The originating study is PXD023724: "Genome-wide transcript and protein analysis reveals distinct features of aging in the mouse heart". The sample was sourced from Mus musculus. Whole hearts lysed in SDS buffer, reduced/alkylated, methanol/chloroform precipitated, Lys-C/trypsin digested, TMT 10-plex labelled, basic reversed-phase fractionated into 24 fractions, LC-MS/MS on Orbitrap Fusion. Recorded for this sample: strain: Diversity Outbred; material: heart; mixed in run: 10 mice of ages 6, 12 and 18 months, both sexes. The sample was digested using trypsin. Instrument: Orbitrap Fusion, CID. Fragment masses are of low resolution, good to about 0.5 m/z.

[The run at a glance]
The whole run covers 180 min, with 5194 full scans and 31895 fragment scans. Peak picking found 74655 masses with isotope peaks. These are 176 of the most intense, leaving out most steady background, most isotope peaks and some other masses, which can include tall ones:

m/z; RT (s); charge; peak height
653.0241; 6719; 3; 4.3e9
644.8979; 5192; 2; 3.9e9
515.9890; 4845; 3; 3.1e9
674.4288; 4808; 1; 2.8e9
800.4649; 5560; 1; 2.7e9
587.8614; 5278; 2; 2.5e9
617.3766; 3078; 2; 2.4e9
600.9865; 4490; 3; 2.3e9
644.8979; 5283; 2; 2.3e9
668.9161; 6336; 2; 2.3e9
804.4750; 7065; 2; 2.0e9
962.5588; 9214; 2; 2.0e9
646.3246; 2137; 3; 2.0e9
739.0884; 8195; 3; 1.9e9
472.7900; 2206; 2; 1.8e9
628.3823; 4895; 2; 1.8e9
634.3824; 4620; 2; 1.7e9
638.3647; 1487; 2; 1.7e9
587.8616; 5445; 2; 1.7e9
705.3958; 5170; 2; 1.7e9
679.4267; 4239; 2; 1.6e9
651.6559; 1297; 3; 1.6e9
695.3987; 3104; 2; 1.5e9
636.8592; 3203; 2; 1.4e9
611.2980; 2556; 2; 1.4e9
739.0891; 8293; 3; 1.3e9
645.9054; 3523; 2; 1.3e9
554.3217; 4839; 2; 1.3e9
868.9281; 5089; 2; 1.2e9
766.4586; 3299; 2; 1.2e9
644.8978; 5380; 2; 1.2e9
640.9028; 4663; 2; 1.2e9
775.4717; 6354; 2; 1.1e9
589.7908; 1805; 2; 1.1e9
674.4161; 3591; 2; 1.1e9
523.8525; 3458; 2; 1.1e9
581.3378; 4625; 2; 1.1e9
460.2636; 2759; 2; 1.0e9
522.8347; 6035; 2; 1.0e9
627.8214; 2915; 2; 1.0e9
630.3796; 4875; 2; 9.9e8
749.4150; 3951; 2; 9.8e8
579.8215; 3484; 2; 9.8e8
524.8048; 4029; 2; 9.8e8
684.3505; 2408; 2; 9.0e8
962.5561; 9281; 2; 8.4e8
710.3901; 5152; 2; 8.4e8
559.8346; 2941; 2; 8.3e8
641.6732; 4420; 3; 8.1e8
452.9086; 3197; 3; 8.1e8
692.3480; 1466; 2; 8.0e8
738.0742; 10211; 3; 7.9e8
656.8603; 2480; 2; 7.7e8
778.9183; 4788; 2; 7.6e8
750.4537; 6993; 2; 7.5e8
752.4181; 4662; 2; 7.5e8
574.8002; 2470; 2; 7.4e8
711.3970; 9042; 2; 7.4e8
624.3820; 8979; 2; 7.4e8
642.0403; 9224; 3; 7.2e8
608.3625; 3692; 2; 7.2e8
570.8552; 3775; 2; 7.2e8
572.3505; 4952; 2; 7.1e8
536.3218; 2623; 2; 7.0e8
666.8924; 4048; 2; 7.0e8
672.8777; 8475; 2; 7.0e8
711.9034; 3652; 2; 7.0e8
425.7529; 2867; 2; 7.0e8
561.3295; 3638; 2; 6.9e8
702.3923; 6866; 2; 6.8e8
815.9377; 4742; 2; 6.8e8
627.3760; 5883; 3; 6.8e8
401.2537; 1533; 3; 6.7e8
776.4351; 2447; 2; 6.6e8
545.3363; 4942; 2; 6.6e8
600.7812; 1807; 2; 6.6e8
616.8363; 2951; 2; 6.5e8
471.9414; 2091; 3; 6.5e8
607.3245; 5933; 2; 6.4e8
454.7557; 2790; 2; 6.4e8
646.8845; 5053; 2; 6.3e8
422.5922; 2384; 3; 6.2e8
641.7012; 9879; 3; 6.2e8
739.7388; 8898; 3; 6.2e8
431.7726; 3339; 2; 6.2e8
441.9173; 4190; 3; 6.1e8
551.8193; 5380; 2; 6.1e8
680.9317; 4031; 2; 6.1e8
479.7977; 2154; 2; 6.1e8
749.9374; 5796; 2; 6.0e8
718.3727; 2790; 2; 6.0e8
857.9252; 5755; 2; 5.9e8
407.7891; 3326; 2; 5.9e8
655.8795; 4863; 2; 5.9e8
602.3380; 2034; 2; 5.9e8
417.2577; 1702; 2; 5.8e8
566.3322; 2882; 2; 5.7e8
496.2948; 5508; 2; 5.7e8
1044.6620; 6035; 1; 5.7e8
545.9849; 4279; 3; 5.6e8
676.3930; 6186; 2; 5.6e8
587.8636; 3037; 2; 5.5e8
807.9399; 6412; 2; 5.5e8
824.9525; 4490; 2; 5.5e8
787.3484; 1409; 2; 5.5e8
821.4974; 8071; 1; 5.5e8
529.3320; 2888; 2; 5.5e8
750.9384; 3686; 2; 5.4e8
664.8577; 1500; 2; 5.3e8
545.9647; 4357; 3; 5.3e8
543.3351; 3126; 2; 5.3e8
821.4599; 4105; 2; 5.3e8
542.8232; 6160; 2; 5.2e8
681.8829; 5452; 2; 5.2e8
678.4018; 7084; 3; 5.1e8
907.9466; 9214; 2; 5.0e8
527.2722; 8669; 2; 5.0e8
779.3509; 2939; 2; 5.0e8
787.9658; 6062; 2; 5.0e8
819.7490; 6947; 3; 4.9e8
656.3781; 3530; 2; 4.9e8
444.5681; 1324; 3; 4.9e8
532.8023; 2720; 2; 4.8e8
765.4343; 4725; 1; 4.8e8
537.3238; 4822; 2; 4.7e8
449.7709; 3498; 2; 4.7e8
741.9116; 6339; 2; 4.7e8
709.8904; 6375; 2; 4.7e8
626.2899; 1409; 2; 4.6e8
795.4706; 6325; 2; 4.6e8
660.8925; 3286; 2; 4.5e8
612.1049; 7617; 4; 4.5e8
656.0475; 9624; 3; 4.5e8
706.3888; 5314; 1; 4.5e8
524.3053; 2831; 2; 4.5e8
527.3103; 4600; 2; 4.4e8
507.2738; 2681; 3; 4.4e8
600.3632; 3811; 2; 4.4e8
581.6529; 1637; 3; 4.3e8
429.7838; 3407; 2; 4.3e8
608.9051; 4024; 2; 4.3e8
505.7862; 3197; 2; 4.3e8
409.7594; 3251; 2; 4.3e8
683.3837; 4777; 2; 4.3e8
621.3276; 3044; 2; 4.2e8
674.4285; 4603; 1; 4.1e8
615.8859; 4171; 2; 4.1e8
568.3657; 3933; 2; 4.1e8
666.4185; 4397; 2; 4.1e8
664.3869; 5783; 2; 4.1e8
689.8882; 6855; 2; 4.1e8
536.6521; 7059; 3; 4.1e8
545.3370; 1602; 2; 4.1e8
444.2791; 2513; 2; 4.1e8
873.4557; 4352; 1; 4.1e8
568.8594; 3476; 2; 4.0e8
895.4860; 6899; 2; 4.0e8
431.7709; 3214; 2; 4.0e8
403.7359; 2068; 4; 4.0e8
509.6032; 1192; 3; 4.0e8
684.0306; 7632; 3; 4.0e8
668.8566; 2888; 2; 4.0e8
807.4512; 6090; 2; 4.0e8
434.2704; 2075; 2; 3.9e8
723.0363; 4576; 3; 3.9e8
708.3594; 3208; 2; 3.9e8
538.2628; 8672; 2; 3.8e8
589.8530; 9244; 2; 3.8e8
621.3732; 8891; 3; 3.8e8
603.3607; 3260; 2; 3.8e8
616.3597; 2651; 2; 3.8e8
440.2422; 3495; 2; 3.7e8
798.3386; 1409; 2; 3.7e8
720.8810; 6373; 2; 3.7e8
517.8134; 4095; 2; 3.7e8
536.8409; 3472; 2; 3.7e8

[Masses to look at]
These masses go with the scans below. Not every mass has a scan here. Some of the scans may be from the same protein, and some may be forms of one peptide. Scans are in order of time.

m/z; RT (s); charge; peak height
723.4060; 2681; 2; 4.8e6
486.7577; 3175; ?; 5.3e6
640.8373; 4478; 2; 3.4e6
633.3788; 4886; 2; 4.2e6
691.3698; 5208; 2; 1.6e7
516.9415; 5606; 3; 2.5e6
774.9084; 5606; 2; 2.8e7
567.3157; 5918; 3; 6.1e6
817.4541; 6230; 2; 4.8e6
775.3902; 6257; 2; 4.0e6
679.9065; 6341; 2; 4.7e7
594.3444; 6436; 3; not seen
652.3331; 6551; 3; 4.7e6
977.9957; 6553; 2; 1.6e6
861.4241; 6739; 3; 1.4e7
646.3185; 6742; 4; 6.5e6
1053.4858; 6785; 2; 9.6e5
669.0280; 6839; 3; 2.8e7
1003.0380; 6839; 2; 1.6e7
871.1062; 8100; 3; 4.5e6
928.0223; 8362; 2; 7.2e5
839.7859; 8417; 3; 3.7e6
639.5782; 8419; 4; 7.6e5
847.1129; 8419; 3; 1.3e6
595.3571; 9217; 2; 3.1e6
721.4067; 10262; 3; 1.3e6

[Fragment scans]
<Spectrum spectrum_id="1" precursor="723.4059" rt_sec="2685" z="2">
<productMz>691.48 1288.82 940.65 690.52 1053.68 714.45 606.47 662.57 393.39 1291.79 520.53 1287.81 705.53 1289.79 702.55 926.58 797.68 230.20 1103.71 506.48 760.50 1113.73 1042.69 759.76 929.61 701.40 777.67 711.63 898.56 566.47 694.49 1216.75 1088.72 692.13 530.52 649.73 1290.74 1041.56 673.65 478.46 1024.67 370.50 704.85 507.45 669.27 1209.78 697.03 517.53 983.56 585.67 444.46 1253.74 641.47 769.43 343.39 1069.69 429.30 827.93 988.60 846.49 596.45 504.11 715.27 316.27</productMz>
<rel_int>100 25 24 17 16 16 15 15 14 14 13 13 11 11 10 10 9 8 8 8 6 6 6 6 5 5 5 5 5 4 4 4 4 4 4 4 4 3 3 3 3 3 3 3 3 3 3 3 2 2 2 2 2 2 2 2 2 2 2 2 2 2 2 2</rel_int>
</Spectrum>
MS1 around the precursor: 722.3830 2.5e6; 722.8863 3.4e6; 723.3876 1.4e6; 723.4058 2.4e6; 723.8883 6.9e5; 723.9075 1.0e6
Assignment: (tmt)-YIYQEGSK(tmt)
Certainty: firm
Marked peaks: y3 (520.53) | y5 (777.67) | y6 (940.65) | y7 (1053.68) | b1 (393.39) | b2 (506.48) | b4 (797.68) | b5 (926.58) | b6 (983.56) | y5-17 (760.50) | a2 (478.46) | a3 (641.47) | a7 (1042.69) | precursor-18^2+ (714.45) | b2 isotope (507.45)

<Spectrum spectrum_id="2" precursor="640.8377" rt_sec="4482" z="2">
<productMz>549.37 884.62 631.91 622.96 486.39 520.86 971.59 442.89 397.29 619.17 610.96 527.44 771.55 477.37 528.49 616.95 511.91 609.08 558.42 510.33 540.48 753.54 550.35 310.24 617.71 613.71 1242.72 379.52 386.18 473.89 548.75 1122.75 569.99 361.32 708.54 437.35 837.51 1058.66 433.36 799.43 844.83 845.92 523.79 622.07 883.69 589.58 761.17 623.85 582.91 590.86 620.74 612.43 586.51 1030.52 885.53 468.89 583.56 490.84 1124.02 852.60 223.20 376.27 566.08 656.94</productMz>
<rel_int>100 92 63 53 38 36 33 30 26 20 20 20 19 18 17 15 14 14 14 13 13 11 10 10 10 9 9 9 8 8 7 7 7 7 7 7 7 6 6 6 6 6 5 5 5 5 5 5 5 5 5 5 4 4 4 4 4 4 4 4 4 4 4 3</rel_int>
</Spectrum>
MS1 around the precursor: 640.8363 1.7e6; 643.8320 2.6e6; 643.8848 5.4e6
Assignment: (tmt)-QAVDQISSGF
Certainty: firm
Marked peaks: y2 (223.20) | y3 (310.24) | y4 (397.29) | y5 (510.33) | y8 (852.60) | b5 (771.55) | b6 (884.62) | b7 (971.59) | b8 (1058.66) | y7 or b5-18 (753.54) | precursor-18^2+ (631.91) | b6 isotope (885.53)

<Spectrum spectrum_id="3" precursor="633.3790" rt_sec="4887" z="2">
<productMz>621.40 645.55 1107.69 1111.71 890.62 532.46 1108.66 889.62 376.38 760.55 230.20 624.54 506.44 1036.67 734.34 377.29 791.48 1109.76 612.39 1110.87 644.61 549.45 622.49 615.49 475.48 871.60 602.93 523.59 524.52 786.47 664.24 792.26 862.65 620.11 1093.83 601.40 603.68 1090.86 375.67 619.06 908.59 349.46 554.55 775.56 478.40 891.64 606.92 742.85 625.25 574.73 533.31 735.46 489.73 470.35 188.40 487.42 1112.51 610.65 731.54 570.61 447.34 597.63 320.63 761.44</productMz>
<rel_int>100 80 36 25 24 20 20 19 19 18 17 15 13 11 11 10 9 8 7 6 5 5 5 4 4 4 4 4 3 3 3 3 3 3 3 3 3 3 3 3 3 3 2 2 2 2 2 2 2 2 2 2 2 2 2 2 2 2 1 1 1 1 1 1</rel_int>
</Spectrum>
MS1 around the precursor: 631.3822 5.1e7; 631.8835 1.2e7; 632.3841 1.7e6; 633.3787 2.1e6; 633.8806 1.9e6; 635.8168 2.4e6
Assignment: (tmt)-FEDLGVK(tmt)
Certainty: firm
Marked peaks: y1 (376.38) | y2 (475.48) | y3 (532.46) | y4 (645.55) | y5 (760.55) | y6 (889.62) | b1 (377.29) | b2 (506.44) | b3 (621.40) | b4 (734.34) | b5 (791.48) | b6 (890.62) | y6-18 (871.60) | a1 (349.46) | a2 (478.40) | a6 (862.65) | precursor-18^2+ (624.54) | y3 isotope (533.31) | b3 isotope (622.49) | b4 isotope (735.46) | y5 isotope (761.44) | b6 isotope (891.64)

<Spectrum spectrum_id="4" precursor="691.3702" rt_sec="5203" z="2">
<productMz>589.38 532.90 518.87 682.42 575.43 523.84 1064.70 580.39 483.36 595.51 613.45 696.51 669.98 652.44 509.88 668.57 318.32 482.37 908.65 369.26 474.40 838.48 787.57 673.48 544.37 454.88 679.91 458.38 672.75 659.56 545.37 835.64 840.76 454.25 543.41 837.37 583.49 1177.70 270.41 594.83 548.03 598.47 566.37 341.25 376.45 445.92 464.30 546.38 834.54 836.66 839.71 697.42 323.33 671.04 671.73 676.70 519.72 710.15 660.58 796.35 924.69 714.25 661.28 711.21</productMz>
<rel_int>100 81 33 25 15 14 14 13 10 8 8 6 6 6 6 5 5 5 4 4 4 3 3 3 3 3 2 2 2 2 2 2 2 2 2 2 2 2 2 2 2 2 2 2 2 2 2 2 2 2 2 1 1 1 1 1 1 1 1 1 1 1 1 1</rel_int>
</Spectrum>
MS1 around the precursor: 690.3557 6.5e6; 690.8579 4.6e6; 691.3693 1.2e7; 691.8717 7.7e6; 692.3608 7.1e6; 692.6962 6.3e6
Assignment: (tmt)-VEHTPDGVLW
Certainty: firm
Marked peaks: y2 (318.32) | y4 (474.40) | y5 (589.38) | y7 (787.57) | b2 (458.38) | b3 (595.51) | b4 (696.51) | b6 (908.65) | b6^2+ (454.88) | b7^2+ (483.36) | b8 (1064.70) | b8^2+ (532.90) | b8-18^2+ (523.84) | b9-18^2+ (580.39) | precursor-18^2+ (682.42) | b4 isotope (697.42)

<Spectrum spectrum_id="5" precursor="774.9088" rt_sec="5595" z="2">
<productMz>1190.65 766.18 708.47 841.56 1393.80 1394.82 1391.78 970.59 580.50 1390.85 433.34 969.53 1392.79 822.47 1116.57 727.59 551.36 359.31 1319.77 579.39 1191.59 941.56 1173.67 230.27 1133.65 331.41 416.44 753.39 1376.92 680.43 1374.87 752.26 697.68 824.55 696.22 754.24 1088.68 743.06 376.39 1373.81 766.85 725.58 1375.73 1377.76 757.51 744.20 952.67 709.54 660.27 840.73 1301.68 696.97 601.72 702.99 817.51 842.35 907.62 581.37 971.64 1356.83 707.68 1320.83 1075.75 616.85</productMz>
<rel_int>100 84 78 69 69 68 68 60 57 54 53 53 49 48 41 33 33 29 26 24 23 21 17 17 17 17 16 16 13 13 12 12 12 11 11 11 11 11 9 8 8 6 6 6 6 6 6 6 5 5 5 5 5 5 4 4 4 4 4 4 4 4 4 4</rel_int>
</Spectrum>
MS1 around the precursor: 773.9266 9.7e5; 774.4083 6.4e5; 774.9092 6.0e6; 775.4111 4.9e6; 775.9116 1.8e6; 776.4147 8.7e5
Assignment: (tmt)-EGYENFFGK(tmt)
Certainty: firm
Marked peaks: y1 (376.39) | y2 (433.34) | y3 (580.50) | y4 (727.59) | y5 (841.56) | y6 (970.59) | y7 (1133.65) | y8 (1190.65) | b1 (359.31) | b3 (579.39) | b4 (708.47) | b5 (822.47) | b6 (969.53) | b7 (1116.57) | y5-17 (824.55) | y6-18 (952.67) | a1 (331.41) | a3 (551.36) | a4 (680.43) | a6 (941.56) | b2 or y2-17 (416.44) | b8 or y8-17 (1173.67) | precursor-18^2+ (766.18) | y3 isotope (581.37) | y6 isotope (971.64) | y8 isotope (1191.59)

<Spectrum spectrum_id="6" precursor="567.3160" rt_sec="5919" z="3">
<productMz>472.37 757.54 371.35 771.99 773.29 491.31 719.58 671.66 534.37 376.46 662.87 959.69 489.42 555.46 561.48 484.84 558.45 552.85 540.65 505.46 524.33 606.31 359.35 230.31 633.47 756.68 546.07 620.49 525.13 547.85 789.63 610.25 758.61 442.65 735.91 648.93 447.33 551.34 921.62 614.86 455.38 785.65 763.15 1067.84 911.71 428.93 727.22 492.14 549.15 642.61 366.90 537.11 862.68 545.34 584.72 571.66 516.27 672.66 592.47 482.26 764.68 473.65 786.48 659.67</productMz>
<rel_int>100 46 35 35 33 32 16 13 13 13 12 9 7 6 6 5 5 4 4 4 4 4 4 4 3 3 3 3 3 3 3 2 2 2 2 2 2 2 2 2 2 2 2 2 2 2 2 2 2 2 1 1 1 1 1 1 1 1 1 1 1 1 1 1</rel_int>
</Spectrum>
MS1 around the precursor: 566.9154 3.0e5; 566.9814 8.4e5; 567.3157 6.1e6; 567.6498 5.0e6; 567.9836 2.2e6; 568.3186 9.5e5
Assignment: (tmt)-EIVADSDVMLK(tmt), carrying a sodium ion in place of a proton (+21.982 Da) at an undetermined site
Certainty: good
Marked peaks: y1 (376.46) | y2 (489.42) | y3 (620.49) | y4 (719.58) | y10^2+ (671.66) | b5 (757.54) | b7^2+ (491.31) | b2 or y6^2+ (472.37) | b5 isotope (758.61)

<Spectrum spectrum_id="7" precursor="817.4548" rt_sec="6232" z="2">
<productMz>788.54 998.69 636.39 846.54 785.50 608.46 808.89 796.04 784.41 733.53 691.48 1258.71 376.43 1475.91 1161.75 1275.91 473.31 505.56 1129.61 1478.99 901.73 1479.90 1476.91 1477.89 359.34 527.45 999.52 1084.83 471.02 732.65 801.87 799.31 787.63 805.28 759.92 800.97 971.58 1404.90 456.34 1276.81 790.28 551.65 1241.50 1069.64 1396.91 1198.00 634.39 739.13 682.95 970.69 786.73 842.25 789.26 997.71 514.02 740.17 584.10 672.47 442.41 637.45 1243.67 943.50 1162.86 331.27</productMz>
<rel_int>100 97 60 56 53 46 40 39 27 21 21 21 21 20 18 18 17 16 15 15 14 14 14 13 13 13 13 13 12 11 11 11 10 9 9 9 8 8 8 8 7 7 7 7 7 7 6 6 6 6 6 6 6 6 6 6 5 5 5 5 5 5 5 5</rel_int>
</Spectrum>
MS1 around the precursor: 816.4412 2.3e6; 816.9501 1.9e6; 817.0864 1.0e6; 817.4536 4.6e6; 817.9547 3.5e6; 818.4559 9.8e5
Assignment: (tmt)-ENYPLPWEK(tmt)
Certainty: firm
Marked peaks: y1 (376.43) | y2 (505.56) | y3 (691.48) | y4 (788.54) | y5 (901.73) | y6 (998.69) | y7 (1161.75) | y8 (1275.91) | b1 (359.34) | b2 (473.31) | b3 (636.39) | b4 (733.53) | b5 (846.54) | b6 (943.50) | b7 (1129.61) | b8 (1258.71) | y5-18^2+ (442.41) | b2-17 (456.34) | a1 (331.27) | a3 (608.46) | precursor-18^2+ (808.89) | b3 isotope (637.45) | y6 isotope (999.52) | y7 isotope (1162.86) | y8 isotope (1276.81)

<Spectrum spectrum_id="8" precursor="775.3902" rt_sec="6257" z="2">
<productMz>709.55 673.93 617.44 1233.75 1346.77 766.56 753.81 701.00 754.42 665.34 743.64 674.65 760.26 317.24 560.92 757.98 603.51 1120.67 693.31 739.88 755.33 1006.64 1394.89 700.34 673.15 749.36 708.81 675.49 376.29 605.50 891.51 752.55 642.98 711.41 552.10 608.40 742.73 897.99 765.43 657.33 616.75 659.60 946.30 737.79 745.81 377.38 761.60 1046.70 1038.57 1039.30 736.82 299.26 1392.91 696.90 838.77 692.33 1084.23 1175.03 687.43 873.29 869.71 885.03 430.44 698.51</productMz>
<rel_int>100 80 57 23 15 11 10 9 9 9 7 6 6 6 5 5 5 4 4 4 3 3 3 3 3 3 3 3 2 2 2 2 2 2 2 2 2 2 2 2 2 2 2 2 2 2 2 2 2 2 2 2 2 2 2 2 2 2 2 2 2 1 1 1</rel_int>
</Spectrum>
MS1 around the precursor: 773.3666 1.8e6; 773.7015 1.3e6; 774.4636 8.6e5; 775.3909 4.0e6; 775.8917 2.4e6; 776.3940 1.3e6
Assignment: (tmt)-SLNSEMDNILAN
Certainty: good
Marked peaks: b6 (891.51) | b10 (1346.77) | b5-17 (743.64) | a4 (603.51) | y11 or b9 (1233.75) | precursor-18^2+ (766.56)

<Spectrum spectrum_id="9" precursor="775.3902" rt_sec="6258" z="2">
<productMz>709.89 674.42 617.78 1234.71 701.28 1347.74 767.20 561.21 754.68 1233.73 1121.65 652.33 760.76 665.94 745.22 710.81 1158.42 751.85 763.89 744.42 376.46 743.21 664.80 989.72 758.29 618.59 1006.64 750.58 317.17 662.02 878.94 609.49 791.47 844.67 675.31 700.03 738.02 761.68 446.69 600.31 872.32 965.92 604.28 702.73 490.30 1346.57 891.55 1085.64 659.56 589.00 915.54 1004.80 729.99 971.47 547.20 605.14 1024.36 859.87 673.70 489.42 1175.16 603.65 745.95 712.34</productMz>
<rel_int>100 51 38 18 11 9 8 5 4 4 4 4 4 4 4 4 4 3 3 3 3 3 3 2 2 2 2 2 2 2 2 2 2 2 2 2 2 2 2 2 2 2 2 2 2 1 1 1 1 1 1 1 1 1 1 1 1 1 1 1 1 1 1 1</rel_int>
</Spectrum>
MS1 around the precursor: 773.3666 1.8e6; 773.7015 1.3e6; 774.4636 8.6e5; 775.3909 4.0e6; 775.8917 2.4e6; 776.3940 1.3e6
Assignment: (tmt)-SLNSEMDNILAN
Certainty: tentative
Marked peaks: b5 (760.76) | b5 isotope (761.68)

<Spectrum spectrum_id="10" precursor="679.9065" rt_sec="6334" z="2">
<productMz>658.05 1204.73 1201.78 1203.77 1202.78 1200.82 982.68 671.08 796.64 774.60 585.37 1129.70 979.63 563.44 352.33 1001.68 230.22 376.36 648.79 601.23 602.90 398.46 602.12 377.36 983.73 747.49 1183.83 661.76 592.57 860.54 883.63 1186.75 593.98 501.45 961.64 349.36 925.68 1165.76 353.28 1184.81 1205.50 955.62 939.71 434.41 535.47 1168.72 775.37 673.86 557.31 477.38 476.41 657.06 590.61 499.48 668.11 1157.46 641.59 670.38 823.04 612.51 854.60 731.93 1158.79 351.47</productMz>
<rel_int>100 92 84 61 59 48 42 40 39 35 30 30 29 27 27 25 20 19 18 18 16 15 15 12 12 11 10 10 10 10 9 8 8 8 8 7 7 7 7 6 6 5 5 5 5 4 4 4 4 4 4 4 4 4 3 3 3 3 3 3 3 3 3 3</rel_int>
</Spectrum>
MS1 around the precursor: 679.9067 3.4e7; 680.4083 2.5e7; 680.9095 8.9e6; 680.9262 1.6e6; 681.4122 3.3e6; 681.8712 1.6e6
Assignment: not identified

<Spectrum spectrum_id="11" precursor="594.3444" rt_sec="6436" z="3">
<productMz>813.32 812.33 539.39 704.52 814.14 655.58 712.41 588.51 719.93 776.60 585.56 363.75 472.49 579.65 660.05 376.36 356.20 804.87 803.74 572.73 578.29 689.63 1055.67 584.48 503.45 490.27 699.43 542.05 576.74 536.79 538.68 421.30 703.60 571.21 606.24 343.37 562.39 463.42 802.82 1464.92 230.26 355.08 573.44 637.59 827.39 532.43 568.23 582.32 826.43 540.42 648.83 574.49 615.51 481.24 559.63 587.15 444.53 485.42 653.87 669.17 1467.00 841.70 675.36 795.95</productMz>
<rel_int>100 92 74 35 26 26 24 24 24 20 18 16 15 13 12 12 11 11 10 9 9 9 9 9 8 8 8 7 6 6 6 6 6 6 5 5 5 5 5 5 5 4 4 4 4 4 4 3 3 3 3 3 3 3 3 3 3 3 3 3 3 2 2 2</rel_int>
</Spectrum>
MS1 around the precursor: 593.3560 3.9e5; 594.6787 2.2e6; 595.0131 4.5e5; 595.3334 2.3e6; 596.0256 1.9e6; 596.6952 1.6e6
Assignment: (tmt)-LEVQLQDLQSK(tmt) plus a sodium ion in place of a proton (+21.982 Da), site not determined
Certainty: good
Marked peaks: y1 (376.36) | y2 (463.42) | y4 (704.52) | y5 (841.70) | y5^2+ (421.30) | y6^2+ (485.42) | y7^2+ (542.05) | y8^2+ (606.24) | y9^2+ (655.58) | y10^2+ (719.93) | b1 (343.37) | b2 (472.49) | b4 (699.43) | b5 (812.33) | b7^2+ (539.39) | b9^2+ (660.05) | b10^2+ (703.60) | y3-18 (573.44) | precursor-18^3+ (588.51)

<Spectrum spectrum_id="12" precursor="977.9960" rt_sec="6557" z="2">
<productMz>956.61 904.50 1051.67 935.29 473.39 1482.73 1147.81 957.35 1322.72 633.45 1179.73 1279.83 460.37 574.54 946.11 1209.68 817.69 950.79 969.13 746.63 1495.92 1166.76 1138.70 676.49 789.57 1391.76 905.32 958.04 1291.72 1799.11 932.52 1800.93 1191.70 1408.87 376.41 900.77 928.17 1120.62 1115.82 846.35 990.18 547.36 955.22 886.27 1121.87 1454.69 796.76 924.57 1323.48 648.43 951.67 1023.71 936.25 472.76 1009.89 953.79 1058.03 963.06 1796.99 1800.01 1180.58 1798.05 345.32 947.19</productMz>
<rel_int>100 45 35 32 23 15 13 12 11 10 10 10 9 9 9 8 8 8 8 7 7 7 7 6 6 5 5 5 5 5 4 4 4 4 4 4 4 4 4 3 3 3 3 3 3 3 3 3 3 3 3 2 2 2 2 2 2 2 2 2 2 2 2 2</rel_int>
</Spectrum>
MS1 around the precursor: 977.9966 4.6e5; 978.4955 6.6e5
Assignment: (tmt)-DDSELDFSALC(cam)PK(tmt)
Certainty: firm
Marked peaks: y1 (376.41) | y2 (473.39) | y3 (633.45) | y4 (746.63) | y5 (817.69) | y7 (1051.67) | y8 (1166.76) | y9 (1279.83) | y10 (1408.87) | y11 (1495.92) | b1 (345.32) | b2 (460.37) | b3 (547.36) | b4 (676.49) | b5 (789.57) | b8 (1138.70) | b9 (1209.68) | b10 (1322.72) | b11 (1482.73) | y10-17 (1391.76) | b8-18 (1120.62) | b9-18 (1191.70) | a4 (648.43) | a7 (1023.71) | b6 or y6 (904.50) | precursor-18^2+ (969.13)

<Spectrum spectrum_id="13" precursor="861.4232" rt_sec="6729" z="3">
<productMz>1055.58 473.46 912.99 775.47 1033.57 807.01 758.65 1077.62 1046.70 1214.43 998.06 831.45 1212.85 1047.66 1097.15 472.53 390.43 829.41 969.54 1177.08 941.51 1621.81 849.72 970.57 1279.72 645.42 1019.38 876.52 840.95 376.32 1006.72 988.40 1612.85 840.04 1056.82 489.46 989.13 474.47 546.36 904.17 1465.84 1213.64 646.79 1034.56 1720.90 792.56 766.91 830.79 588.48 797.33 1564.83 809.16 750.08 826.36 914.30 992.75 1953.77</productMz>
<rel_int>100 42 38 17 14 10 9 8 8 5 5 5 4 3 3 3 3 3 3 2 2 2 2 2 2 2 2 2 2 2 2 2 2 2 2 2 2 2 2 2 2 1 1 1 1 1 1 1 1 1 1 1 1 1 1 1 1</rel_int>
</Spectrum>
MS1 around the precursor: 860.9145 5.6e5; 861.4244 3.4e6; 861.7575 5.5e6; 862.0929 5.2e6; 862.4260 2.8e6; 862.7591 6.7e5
Assignment: (tmt)-C(cam)VGVGESDGSIWNPDGIDPK(tmt), carrying a sodium ion in place of a proton (+21.982 Da) at an undetermined site
Certainty: good
Marked peaks: y2 (473.46) | y5 (758.65) | y12^2+ (775.47) | y14^2+ (876.52) | y16^2+ (969.54) | y17^2+ (1019.38) | y19^2+ (1097.15) | b1 (390.43) | b4 (645.42) | b6 (831.45) | b8 (1033.57) | b15^2+ (912.99) | b17^2+ (998.06) | b18^2+ (1055.58) | b18-18^2+ (1046.70) | y2 isotope (474.47) | b8 isotope (1034.56)

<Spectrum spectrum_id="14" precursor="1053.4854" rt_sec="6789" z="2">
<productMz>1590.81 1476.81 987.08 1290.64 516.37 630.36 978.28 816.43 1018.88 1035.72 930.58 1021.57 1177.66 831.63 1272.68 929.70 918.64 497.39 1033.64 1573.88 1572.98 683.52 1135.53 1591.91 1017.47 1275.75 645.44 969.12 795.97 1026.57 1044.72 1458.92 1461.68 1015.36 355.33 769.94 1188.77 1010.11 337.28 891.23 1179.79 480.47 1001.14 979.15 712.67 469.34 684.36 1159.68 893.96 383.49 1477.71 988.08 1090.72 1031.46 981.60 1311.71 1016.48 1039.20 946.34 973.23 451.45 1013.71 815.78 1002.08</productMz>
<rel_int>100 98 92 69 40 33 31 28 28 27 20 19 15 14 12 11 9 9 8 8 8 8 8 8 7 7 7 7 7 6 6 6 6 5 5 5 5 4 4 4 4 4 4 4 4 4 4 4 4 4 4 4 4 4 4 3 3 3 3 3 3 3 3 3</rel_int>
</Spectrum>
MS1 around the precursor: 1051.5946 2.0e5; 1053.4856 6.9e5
Against scan 13, this peptide measures about 476.29 Da lighter. Recurring here: that scan's b4, b6 and b8.
Assignment: (tmt)-C(cam)VGVGESDGSIWNPDGID
Certainty: firm
Marked peaks: y5 (516.37) | y6 (630.36) | y7 (816.43) | y8 (929.70) | y11 (1188.77) | y12 (1275.75) | y14 (1461.68) | b4 (645.44) | b6 (831.63) | b7 (918.64) | b8 (1033.64) | b9 (1090.72) | b10 (1177.66) | b11 (1290.64) | b12 (1476.81) | b13 (1590.81) | b10-18 (1159.68) | b11-18 (1272.68) | b12-18 (1458.92) | b13-18 (1572.98) | b13-17 (1573.88) | precursor-18^2+ (1044.72) | b12 isotope (1477.71) | b13 isotope (1591.91)

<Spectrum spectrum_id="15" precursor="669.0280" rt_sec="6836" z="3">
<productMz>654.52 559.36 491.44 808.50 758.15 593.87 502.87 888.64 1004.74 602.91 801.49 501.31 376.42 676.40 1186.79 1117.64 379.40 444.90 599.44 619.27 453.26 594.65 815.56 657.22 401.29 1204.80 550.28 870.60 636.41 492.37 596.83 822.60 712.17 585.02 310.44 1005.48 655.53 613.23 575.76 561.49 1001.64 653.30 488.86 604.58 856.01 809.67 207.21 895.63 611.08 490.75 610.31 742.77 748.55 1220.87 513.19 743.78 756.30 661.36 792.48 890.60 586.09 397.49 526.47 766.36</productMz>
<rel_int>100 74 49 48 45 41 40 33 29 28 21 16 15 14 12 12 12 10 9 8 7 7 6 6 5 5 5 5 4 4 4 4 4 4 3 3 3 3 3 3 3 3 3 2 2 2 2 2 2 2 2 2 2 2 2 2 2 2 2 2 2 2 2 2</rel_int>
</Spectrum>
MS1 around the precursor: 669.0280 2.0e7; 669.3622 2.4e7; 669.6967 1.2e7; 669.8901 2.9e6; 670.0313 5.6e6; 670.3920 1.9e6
Assignment: (tmt)-YNATEPVISFYDK(tmt)
Certainty: firm
Marked peaks: y1 (376.42) | y2 (491.44) | y3 (654.52) | y4 (801.49) | y5 (888.64) | y6 (1001.64) | y6^2+ (501.31) | y8^2+ (599.44) | b5 (808.50) | b6^2+ (453.26) | b7 (1004.74) | b7^2+ (502.87) | b8 (1117.64) | b8^2+ (559.36) | b9 (1204.80) | b9^2+ (602.91) | b10^2+ (676.40) | b11^2+ (758.15) | b12^2+ (815.56) | y3-18 (636.41) | y5-18 (870.60) | b3-17 (561.49) | b9-18 (1186.79) | b9-18^2+ (593.87) | y3 isotope (655.53) | b5 isotope (809.67)

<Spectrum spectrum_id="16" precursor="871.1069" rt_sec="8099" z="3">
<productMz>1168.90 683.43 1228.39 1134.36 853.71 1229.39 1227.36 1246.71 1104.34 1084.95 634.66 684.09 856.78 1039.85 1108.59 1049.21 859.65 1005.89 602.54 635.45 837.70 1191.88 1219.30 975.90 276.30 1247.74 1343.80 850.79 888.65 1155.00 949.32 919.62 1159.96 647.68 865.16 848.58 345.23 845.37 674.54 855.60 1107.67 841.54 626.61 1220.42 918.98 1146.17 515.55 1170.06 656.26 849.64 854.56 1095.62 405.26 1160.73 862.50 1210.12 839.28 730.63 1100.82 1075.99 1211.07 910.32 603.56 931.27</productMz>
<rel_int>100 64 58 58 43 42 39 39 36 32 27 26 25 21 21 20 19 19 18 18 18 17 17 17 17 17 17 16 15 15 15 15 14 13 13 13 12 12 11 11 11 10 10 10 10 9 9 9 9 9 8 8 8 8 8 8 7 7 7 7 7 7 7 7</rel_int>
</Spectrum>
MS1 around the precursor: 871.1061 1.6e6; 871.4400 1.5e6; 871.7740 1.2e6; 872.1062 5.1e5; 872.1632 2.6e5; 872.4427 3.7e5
Assignment: (tmt)-DVASLGSQLQDTQELLQEETR plus a sodium ion in place of a proton (+21.982 Da), site not determined
Certainty: good
Marked peaks: y2 (276.30) | y3 (405.26) | y7 (888.65) | y16^2+ (949.32) | y17^2+ (1005.89) | y18^2+ (1049.21) | y19^2+ (1084.95) | y20^2+ (1134.36) | b1 (345.23) | b3 (515.55) | b4 (602.54) | b7 (859.65) | b9 (1100.82) | b11 (1343.80) | b14^2+ (862.50) | b15^2+ (918.98) | b16^2+ (975.90) | b18^2+ (1104.34) | b19^2+ (1168.90) | b20^2+ (1219.30) | y11-18^2+ (683.43) | b7-18 (841.54) | b14-18^2+ (853.71) | b15-18^2+ (910.32) | b19-18^2+ (1159.96) | b20-18^2+ (1210.12) | b17^2+ or y8 (1039.85) | b4 isotope (603.56)

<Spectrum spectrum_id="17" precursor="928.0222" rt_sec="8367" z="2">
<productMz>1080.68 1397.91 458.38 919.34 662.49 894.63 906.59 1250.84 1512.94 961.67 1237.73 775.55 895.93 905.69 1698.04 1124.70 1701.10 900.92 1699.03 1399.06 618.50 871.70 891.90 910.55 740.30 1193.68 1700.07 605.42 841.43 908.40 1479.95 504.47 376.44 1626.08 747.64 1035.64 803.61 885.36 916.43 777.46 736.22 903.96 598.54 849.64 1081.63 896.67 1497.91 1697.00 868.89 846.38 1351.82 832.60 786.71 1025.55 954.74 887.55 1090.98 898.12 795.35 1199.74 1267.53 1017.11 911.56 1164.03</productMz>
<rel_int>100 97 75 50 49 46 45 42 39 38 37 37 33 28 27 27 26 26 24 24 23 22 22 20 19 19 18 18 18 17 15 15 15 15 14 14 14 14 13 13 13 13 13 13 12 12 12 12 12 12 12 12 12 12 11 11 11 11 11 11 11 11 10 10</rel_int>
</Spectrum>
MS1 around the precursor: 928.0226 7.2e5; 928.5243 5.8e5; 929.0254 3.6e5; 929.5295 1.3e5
Assignment: (tmt)-LDFGIGEYINQK(tmt)
Certainty: firm
Marked peaks: y1 (376.44) | y2 (504.47) | y3 (618.50) | y5 (894.63) | y7 (1080.68) | y8 (1193.68) | y9 (1250.84) | y10 (1397.91) | y11 (1512.94) | b2 (458.38) | b3 (605.42) | b4 (662.49) | b5 (775.55) | b6 (832.60) | b7 (961.67) | b8 (1124.70) | b9 (1237.73) | b10 (1351.82) | b11 (1479.95) | a5 (747.64) | precursor-18^2+ (919.34) | y7 isotope (1081.63) | y10 isotope (1399.06)

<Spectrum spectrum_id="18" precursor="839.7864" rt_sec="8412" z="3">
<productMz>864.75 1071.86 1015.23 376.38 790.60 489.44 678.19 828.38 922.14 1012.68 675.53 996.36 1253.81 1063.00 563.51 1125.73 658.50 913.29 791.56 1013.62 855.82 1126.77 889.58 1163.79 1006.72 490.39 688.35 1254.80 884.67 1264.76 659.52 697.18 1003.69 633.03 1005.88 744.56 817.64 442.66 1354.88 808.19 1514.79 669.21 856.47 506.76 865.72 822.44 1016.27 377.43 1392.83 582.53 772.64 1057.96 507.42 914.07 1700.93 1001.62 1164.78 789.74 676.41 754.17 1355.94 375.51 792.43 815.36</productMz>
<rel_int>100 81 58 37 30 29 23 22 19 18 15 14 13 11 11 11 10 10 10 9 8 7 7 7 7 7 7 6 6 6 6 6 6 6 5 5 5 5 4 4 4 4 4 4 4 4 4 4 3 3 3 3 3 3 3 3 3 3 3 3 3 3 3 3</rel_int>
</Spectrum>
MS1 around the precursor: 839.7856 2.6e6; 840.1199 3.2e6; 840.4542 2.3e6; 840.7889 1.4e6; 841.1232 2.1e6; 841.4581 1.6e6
Assignment: (tmt)-VITDPEQLQTC(cam)NVDWLK(tmt)
Certainty: firm
Marked peaks: y1 (376.38) | y2 (489.44) | y3 (675.53) | y4 (790.60) | y5 (889.58) | y6 (1003.69) | y7 (1163.79) | y7^2+ (582.53) | y8 (1264.76) | y8^2+ (633.03) | y9 (1392.83) | y9^2+ (697.18) | y11^2+ (817.64) | b4 (658.50) | b6 (884.67) | b7 (1012.68) | b8 (1125.73) | b8^2+ (563.51) | b9 (1253.81) | b10 (1354.88) | b10^2+ (678.19) | b11 (1514.79) | b13^2+ (864.75) | b15^2+ (1015.23) | b16^2+ (1071.86) | y4-18 (772.64) | y10-18^2+ (744.56) | b14-18^2+ (913.29) | b16-18^2+ or b16-17^2+ (1063.00) | y1 isotope (377.43) | y2 isotope (490.39) | y3 isotope (676.41) | y4 isotope (791.56) | b7 isotope (1013.62) | b8 isotope (1126.77) | y7 isotope (1164.78) | b9 isotope (1254.80) | b10 isotope (1355.94)

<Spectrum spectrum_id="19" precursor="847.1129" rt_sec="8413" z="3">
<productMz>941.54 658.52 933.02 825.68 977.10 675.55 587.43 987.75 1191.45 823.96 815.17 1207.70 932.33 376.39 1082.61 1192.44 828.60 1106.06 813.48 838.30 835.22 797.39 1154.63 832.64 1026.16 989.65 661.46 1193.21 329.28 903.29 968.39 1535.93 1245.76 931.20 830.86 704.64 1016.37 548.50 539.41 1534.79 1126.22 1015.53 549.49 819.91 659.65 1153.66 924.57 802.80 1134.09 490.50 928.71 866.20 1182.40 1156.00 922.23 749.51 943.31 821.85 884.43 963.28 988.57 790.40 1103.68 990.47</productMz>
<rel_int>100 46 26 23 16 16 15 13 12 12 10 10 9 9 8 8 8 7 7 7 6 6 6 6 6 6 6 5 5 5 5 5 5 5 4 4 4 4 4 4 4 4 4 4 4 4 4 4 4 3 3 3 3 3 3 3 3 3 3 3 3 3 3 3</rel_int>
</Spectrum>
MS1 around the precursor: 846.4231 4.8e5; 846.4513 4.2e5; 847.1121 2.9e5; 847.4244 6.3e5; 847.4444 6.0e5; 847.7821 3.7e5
Assignment: (tmt)-VITDPEQLQTC(cam)NVDWLK(tmt) and a sodium ion in place of a proton (+21.982 Da), position not fixed by the fragments
Certainty: tentative
Marked peaks: y1 (376.39) | y3 (675.55) | y13^2+ (941.54) | y16^2+ (1106.06) | b1 (329.28) | b4 (658.52) | b15^2+ (1026.16) | b16^2+ (1082.61) | b4 isotope (659.65)

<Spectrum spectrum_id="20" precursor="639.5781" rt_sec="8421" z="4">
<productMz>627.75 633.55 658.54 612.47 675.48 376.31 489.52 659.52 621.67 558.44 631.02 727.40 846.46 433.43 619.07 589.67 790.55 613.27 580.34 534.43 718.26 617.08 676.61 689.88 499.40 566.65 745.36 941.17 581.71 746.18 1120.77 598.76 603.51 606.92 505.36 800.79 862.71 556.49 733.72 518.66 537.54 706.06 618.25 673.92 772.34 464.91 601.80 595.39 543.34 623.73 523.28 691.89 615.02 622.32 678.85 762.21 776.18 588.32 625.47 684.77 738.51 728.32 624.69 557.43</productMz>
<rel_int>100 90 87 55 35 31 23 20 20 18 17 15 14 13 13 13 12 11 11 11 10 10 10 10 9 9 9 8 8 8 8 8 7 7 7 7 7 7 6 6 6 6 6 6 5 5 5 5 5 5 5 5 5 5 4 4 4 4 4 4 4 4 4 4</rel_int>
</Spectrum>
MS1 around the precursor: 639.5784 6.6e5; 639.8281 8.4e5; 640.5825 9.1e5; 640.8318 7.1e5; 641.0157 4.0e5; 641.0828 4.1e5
Assignment: (tmt)-VITDPEQLQTC(cam)NVDWLK(tmt) plus a calcium ion in place of two protons (+37.947 Da), site not determined
Certainty: tentative
Marked peaks: y1 (376.31) | y2 (489.52) | y3 (675.48) | b3 (543.34) | b4 (658.54) | b9^2+ (627.75) | b4 isotope (659.52) | y3 isotope (676.61)

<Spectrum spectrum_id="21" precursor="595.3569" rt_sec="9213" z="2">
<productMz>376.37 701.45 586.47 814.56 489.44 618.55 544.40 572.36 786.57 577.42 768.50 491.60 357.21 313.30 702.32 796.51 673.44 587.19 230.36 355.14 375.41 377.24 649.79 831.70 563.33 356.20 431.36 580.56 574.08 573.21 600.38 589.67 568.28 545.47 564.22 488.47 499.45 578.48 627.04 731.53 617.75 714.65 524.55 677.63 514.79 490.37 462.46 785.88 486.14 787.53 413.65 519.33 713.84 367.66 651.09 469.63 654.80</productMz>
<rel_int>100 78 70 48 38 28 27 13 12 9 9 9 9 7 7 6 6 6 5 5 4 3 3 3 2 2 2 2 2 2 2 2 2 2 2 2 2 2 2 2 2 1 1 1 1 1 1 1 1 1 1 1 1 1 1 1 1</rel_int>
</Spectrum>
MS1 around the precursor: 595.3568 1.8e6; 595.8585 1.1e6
Assignment: (ac)-M(ox)EGLVLLK(tmt)
Certainty: tentative
Marked peaks: y1 (376.37) | y2 (489.44) | b7-18 (796.51) | a6 (673.44) | a7 (786.57) | y4 or b6 (701.45) | y5 or b7 (814.56) | precursor-18^2+ (586.47) | y1 isotope (377.24) | y2 isotope (490.37)

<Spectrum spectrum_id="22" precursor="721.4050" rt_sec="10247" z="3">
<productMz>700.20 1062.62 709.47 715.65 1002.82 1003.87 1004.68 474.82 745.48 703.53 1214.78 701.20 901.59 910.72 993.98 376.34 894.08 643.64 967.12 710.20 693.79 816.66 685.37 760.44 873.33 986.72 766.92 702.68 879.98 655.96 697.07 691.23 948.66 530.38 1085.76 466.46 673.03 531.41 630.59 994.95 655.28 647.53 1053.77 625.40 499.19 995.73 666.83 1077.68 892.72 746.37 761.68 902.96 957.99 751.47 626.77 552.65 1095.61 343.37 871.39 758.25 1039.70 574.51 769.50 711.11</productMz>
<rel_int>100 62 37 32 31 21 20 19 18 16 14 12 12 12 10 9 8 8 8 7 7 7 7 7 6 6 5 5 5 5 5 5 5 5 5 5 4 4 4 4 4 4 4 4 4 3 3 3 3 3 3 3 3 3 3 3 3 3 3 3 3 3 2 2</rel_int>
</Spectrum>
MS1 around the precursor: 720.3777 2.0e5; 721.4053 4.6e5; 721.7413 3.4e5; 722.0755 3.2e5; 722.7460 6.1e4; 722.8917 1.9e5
Assignment: no peptide assigned

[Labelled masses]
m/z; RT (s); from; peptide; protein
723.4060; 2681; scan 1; (tmt)-YIYQEGSK(tmt); Hadha
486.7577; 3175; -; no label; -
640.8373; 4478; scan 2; (tmt)-QAVDQISSGF; Pygb
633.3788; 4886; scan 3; (tmt)-FEDLGVK(tmt); Hadha
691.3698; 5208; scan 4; (tmt)-VEHTPDGVLW; Pygb
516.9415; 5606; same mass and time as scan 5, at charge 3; (tmt)-EGYENFFGK(tmt); Nt5c3a
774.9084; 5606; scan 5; (tmt)-EGYENFFGK(tmt); Nt5c3a
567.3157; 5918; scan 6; (tmt)-EIVADSDVMLK(tmt) with a sodium ion in place of a proton (+21.982 Da); the site is not settled; Nt5c3a
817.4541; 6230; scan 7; (tmt)-ENYPLPWEK(tmt); Gpld1
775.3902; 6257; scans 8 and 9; (tmt)-SLNSEMDNILAN; Hadha
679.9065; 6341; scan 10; no label; -
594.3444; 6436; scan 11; (tmt)-LEVQLQDLQSK(tmt) + a sodium ion in place of a proton (+21.982 Da) (site open); Myh11
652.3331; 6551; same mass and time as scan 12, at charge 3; (tmt)-DDSELDFSALC(cam)PK(tmt); Retreg1
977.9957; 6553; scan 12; (tmt)-DDSELDFSALC(cam)PK(tmt); Retreg1
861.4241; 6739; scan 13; (tmt)-C(cam)VGVGESDGSIWNPDGIDPK(tmt) and a sodium ion in place of a proton (+21.982 Da), position not fixed by the fragments; Glud1
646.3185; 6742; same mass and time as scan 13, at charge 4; (tmt)-C(cam)VGVGESDGSIWNPDGIDPK(tmt), carrying a sodium ion in place of a proton (+21.982 Da) at an undetermined site; Glud1
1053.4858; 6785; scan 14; (tmt)-C(cam)VGVGESDGSIWNPDGID; Glud1
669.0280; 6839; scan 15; (tmt)-YNATEPVISFYDK(tmt); Ak1
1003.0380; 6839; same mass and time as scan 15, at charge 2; (tmt)-YNATEPVISFYDK(tmt); Ak1
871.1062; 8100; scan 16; (tmt)-DVASLGSQLQDTQELLQEETR and a sodium ion in place of a proton (+21.982 Da), position not fixed by the fragments; Myh11
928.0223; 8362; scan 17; (tmt)-LDFGIGEYINQK(tmt); Retreg1
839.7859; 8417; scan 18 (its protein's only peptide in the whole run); (tmt)-VITDPEQLQTC(cam)NVDWLK(tmt); D2hgdh (rests on one peptide)
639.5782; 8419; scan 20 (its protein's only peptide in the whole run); (tmt)-VITDPEQLQTC(cam)NVDWLK(tmt) and a calcium ion in place of two protons (+37.947 Da), position not fixed by the fragments (only a guess); D2hgdh, if the peptide is right (rests on one peptide)
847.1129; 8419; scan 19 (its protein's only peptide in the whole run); (tmt)-VITDPEQLQTC(cam)NVDWLK(tmt) with a sodium ion in place of a proton (+21.982 Da) (unlocalised) (only a guess); D2hgdh, if the peptide is right (rests on one peptide)
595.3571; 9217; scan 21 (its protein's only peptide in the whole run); (ac)-M(ox)EGLVLLK(tmt) (uncertain); Tmem26, if the peptide is right (rests on one peptide)
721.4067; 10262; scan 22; no label; -

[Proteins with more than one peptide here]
- Scans 1, 3 and 8: 3 peptides of Trifunctional enzyme subunit alpha, mitochondrial (Hadha, Q8BMS1). These scans cover residues 449-455, 637-644 and 647-658 of its 763 residues. Scan 9 may belong here too.
- Scans 2 and 4: 2 peptides of Glycogen phosphorylase, brain form (Pygb, Q8CI94). These scans cover residues 207-216 and 741-750 of its 843 residues.
- Scans 5 and 6: 2 peptides of Cytosolic 5'-nucleotidase 3A (Nt5c3a, Q9D020). These scans cover residues 167-186 of its 331 residues.
- Scans 11 and 16: 2 peptides of Myosin-11 (Myh11, O08638). These scans cover residues 1257-1267 and 1309-1329 of its 1972 residues.
- Scans 12 and 17: 2 peptides of Reticulophagy regulator 1 (Retreg1, Q8VE91). These scans cover residues 236-247 and 262-274 of its 480 residues.
- Scans 13 and 14: 2 peptides of Glutamate dehydrogenase 1, mitochondrial (Glud1, P26443). These scans cover residues 327-346 of its 558 residues.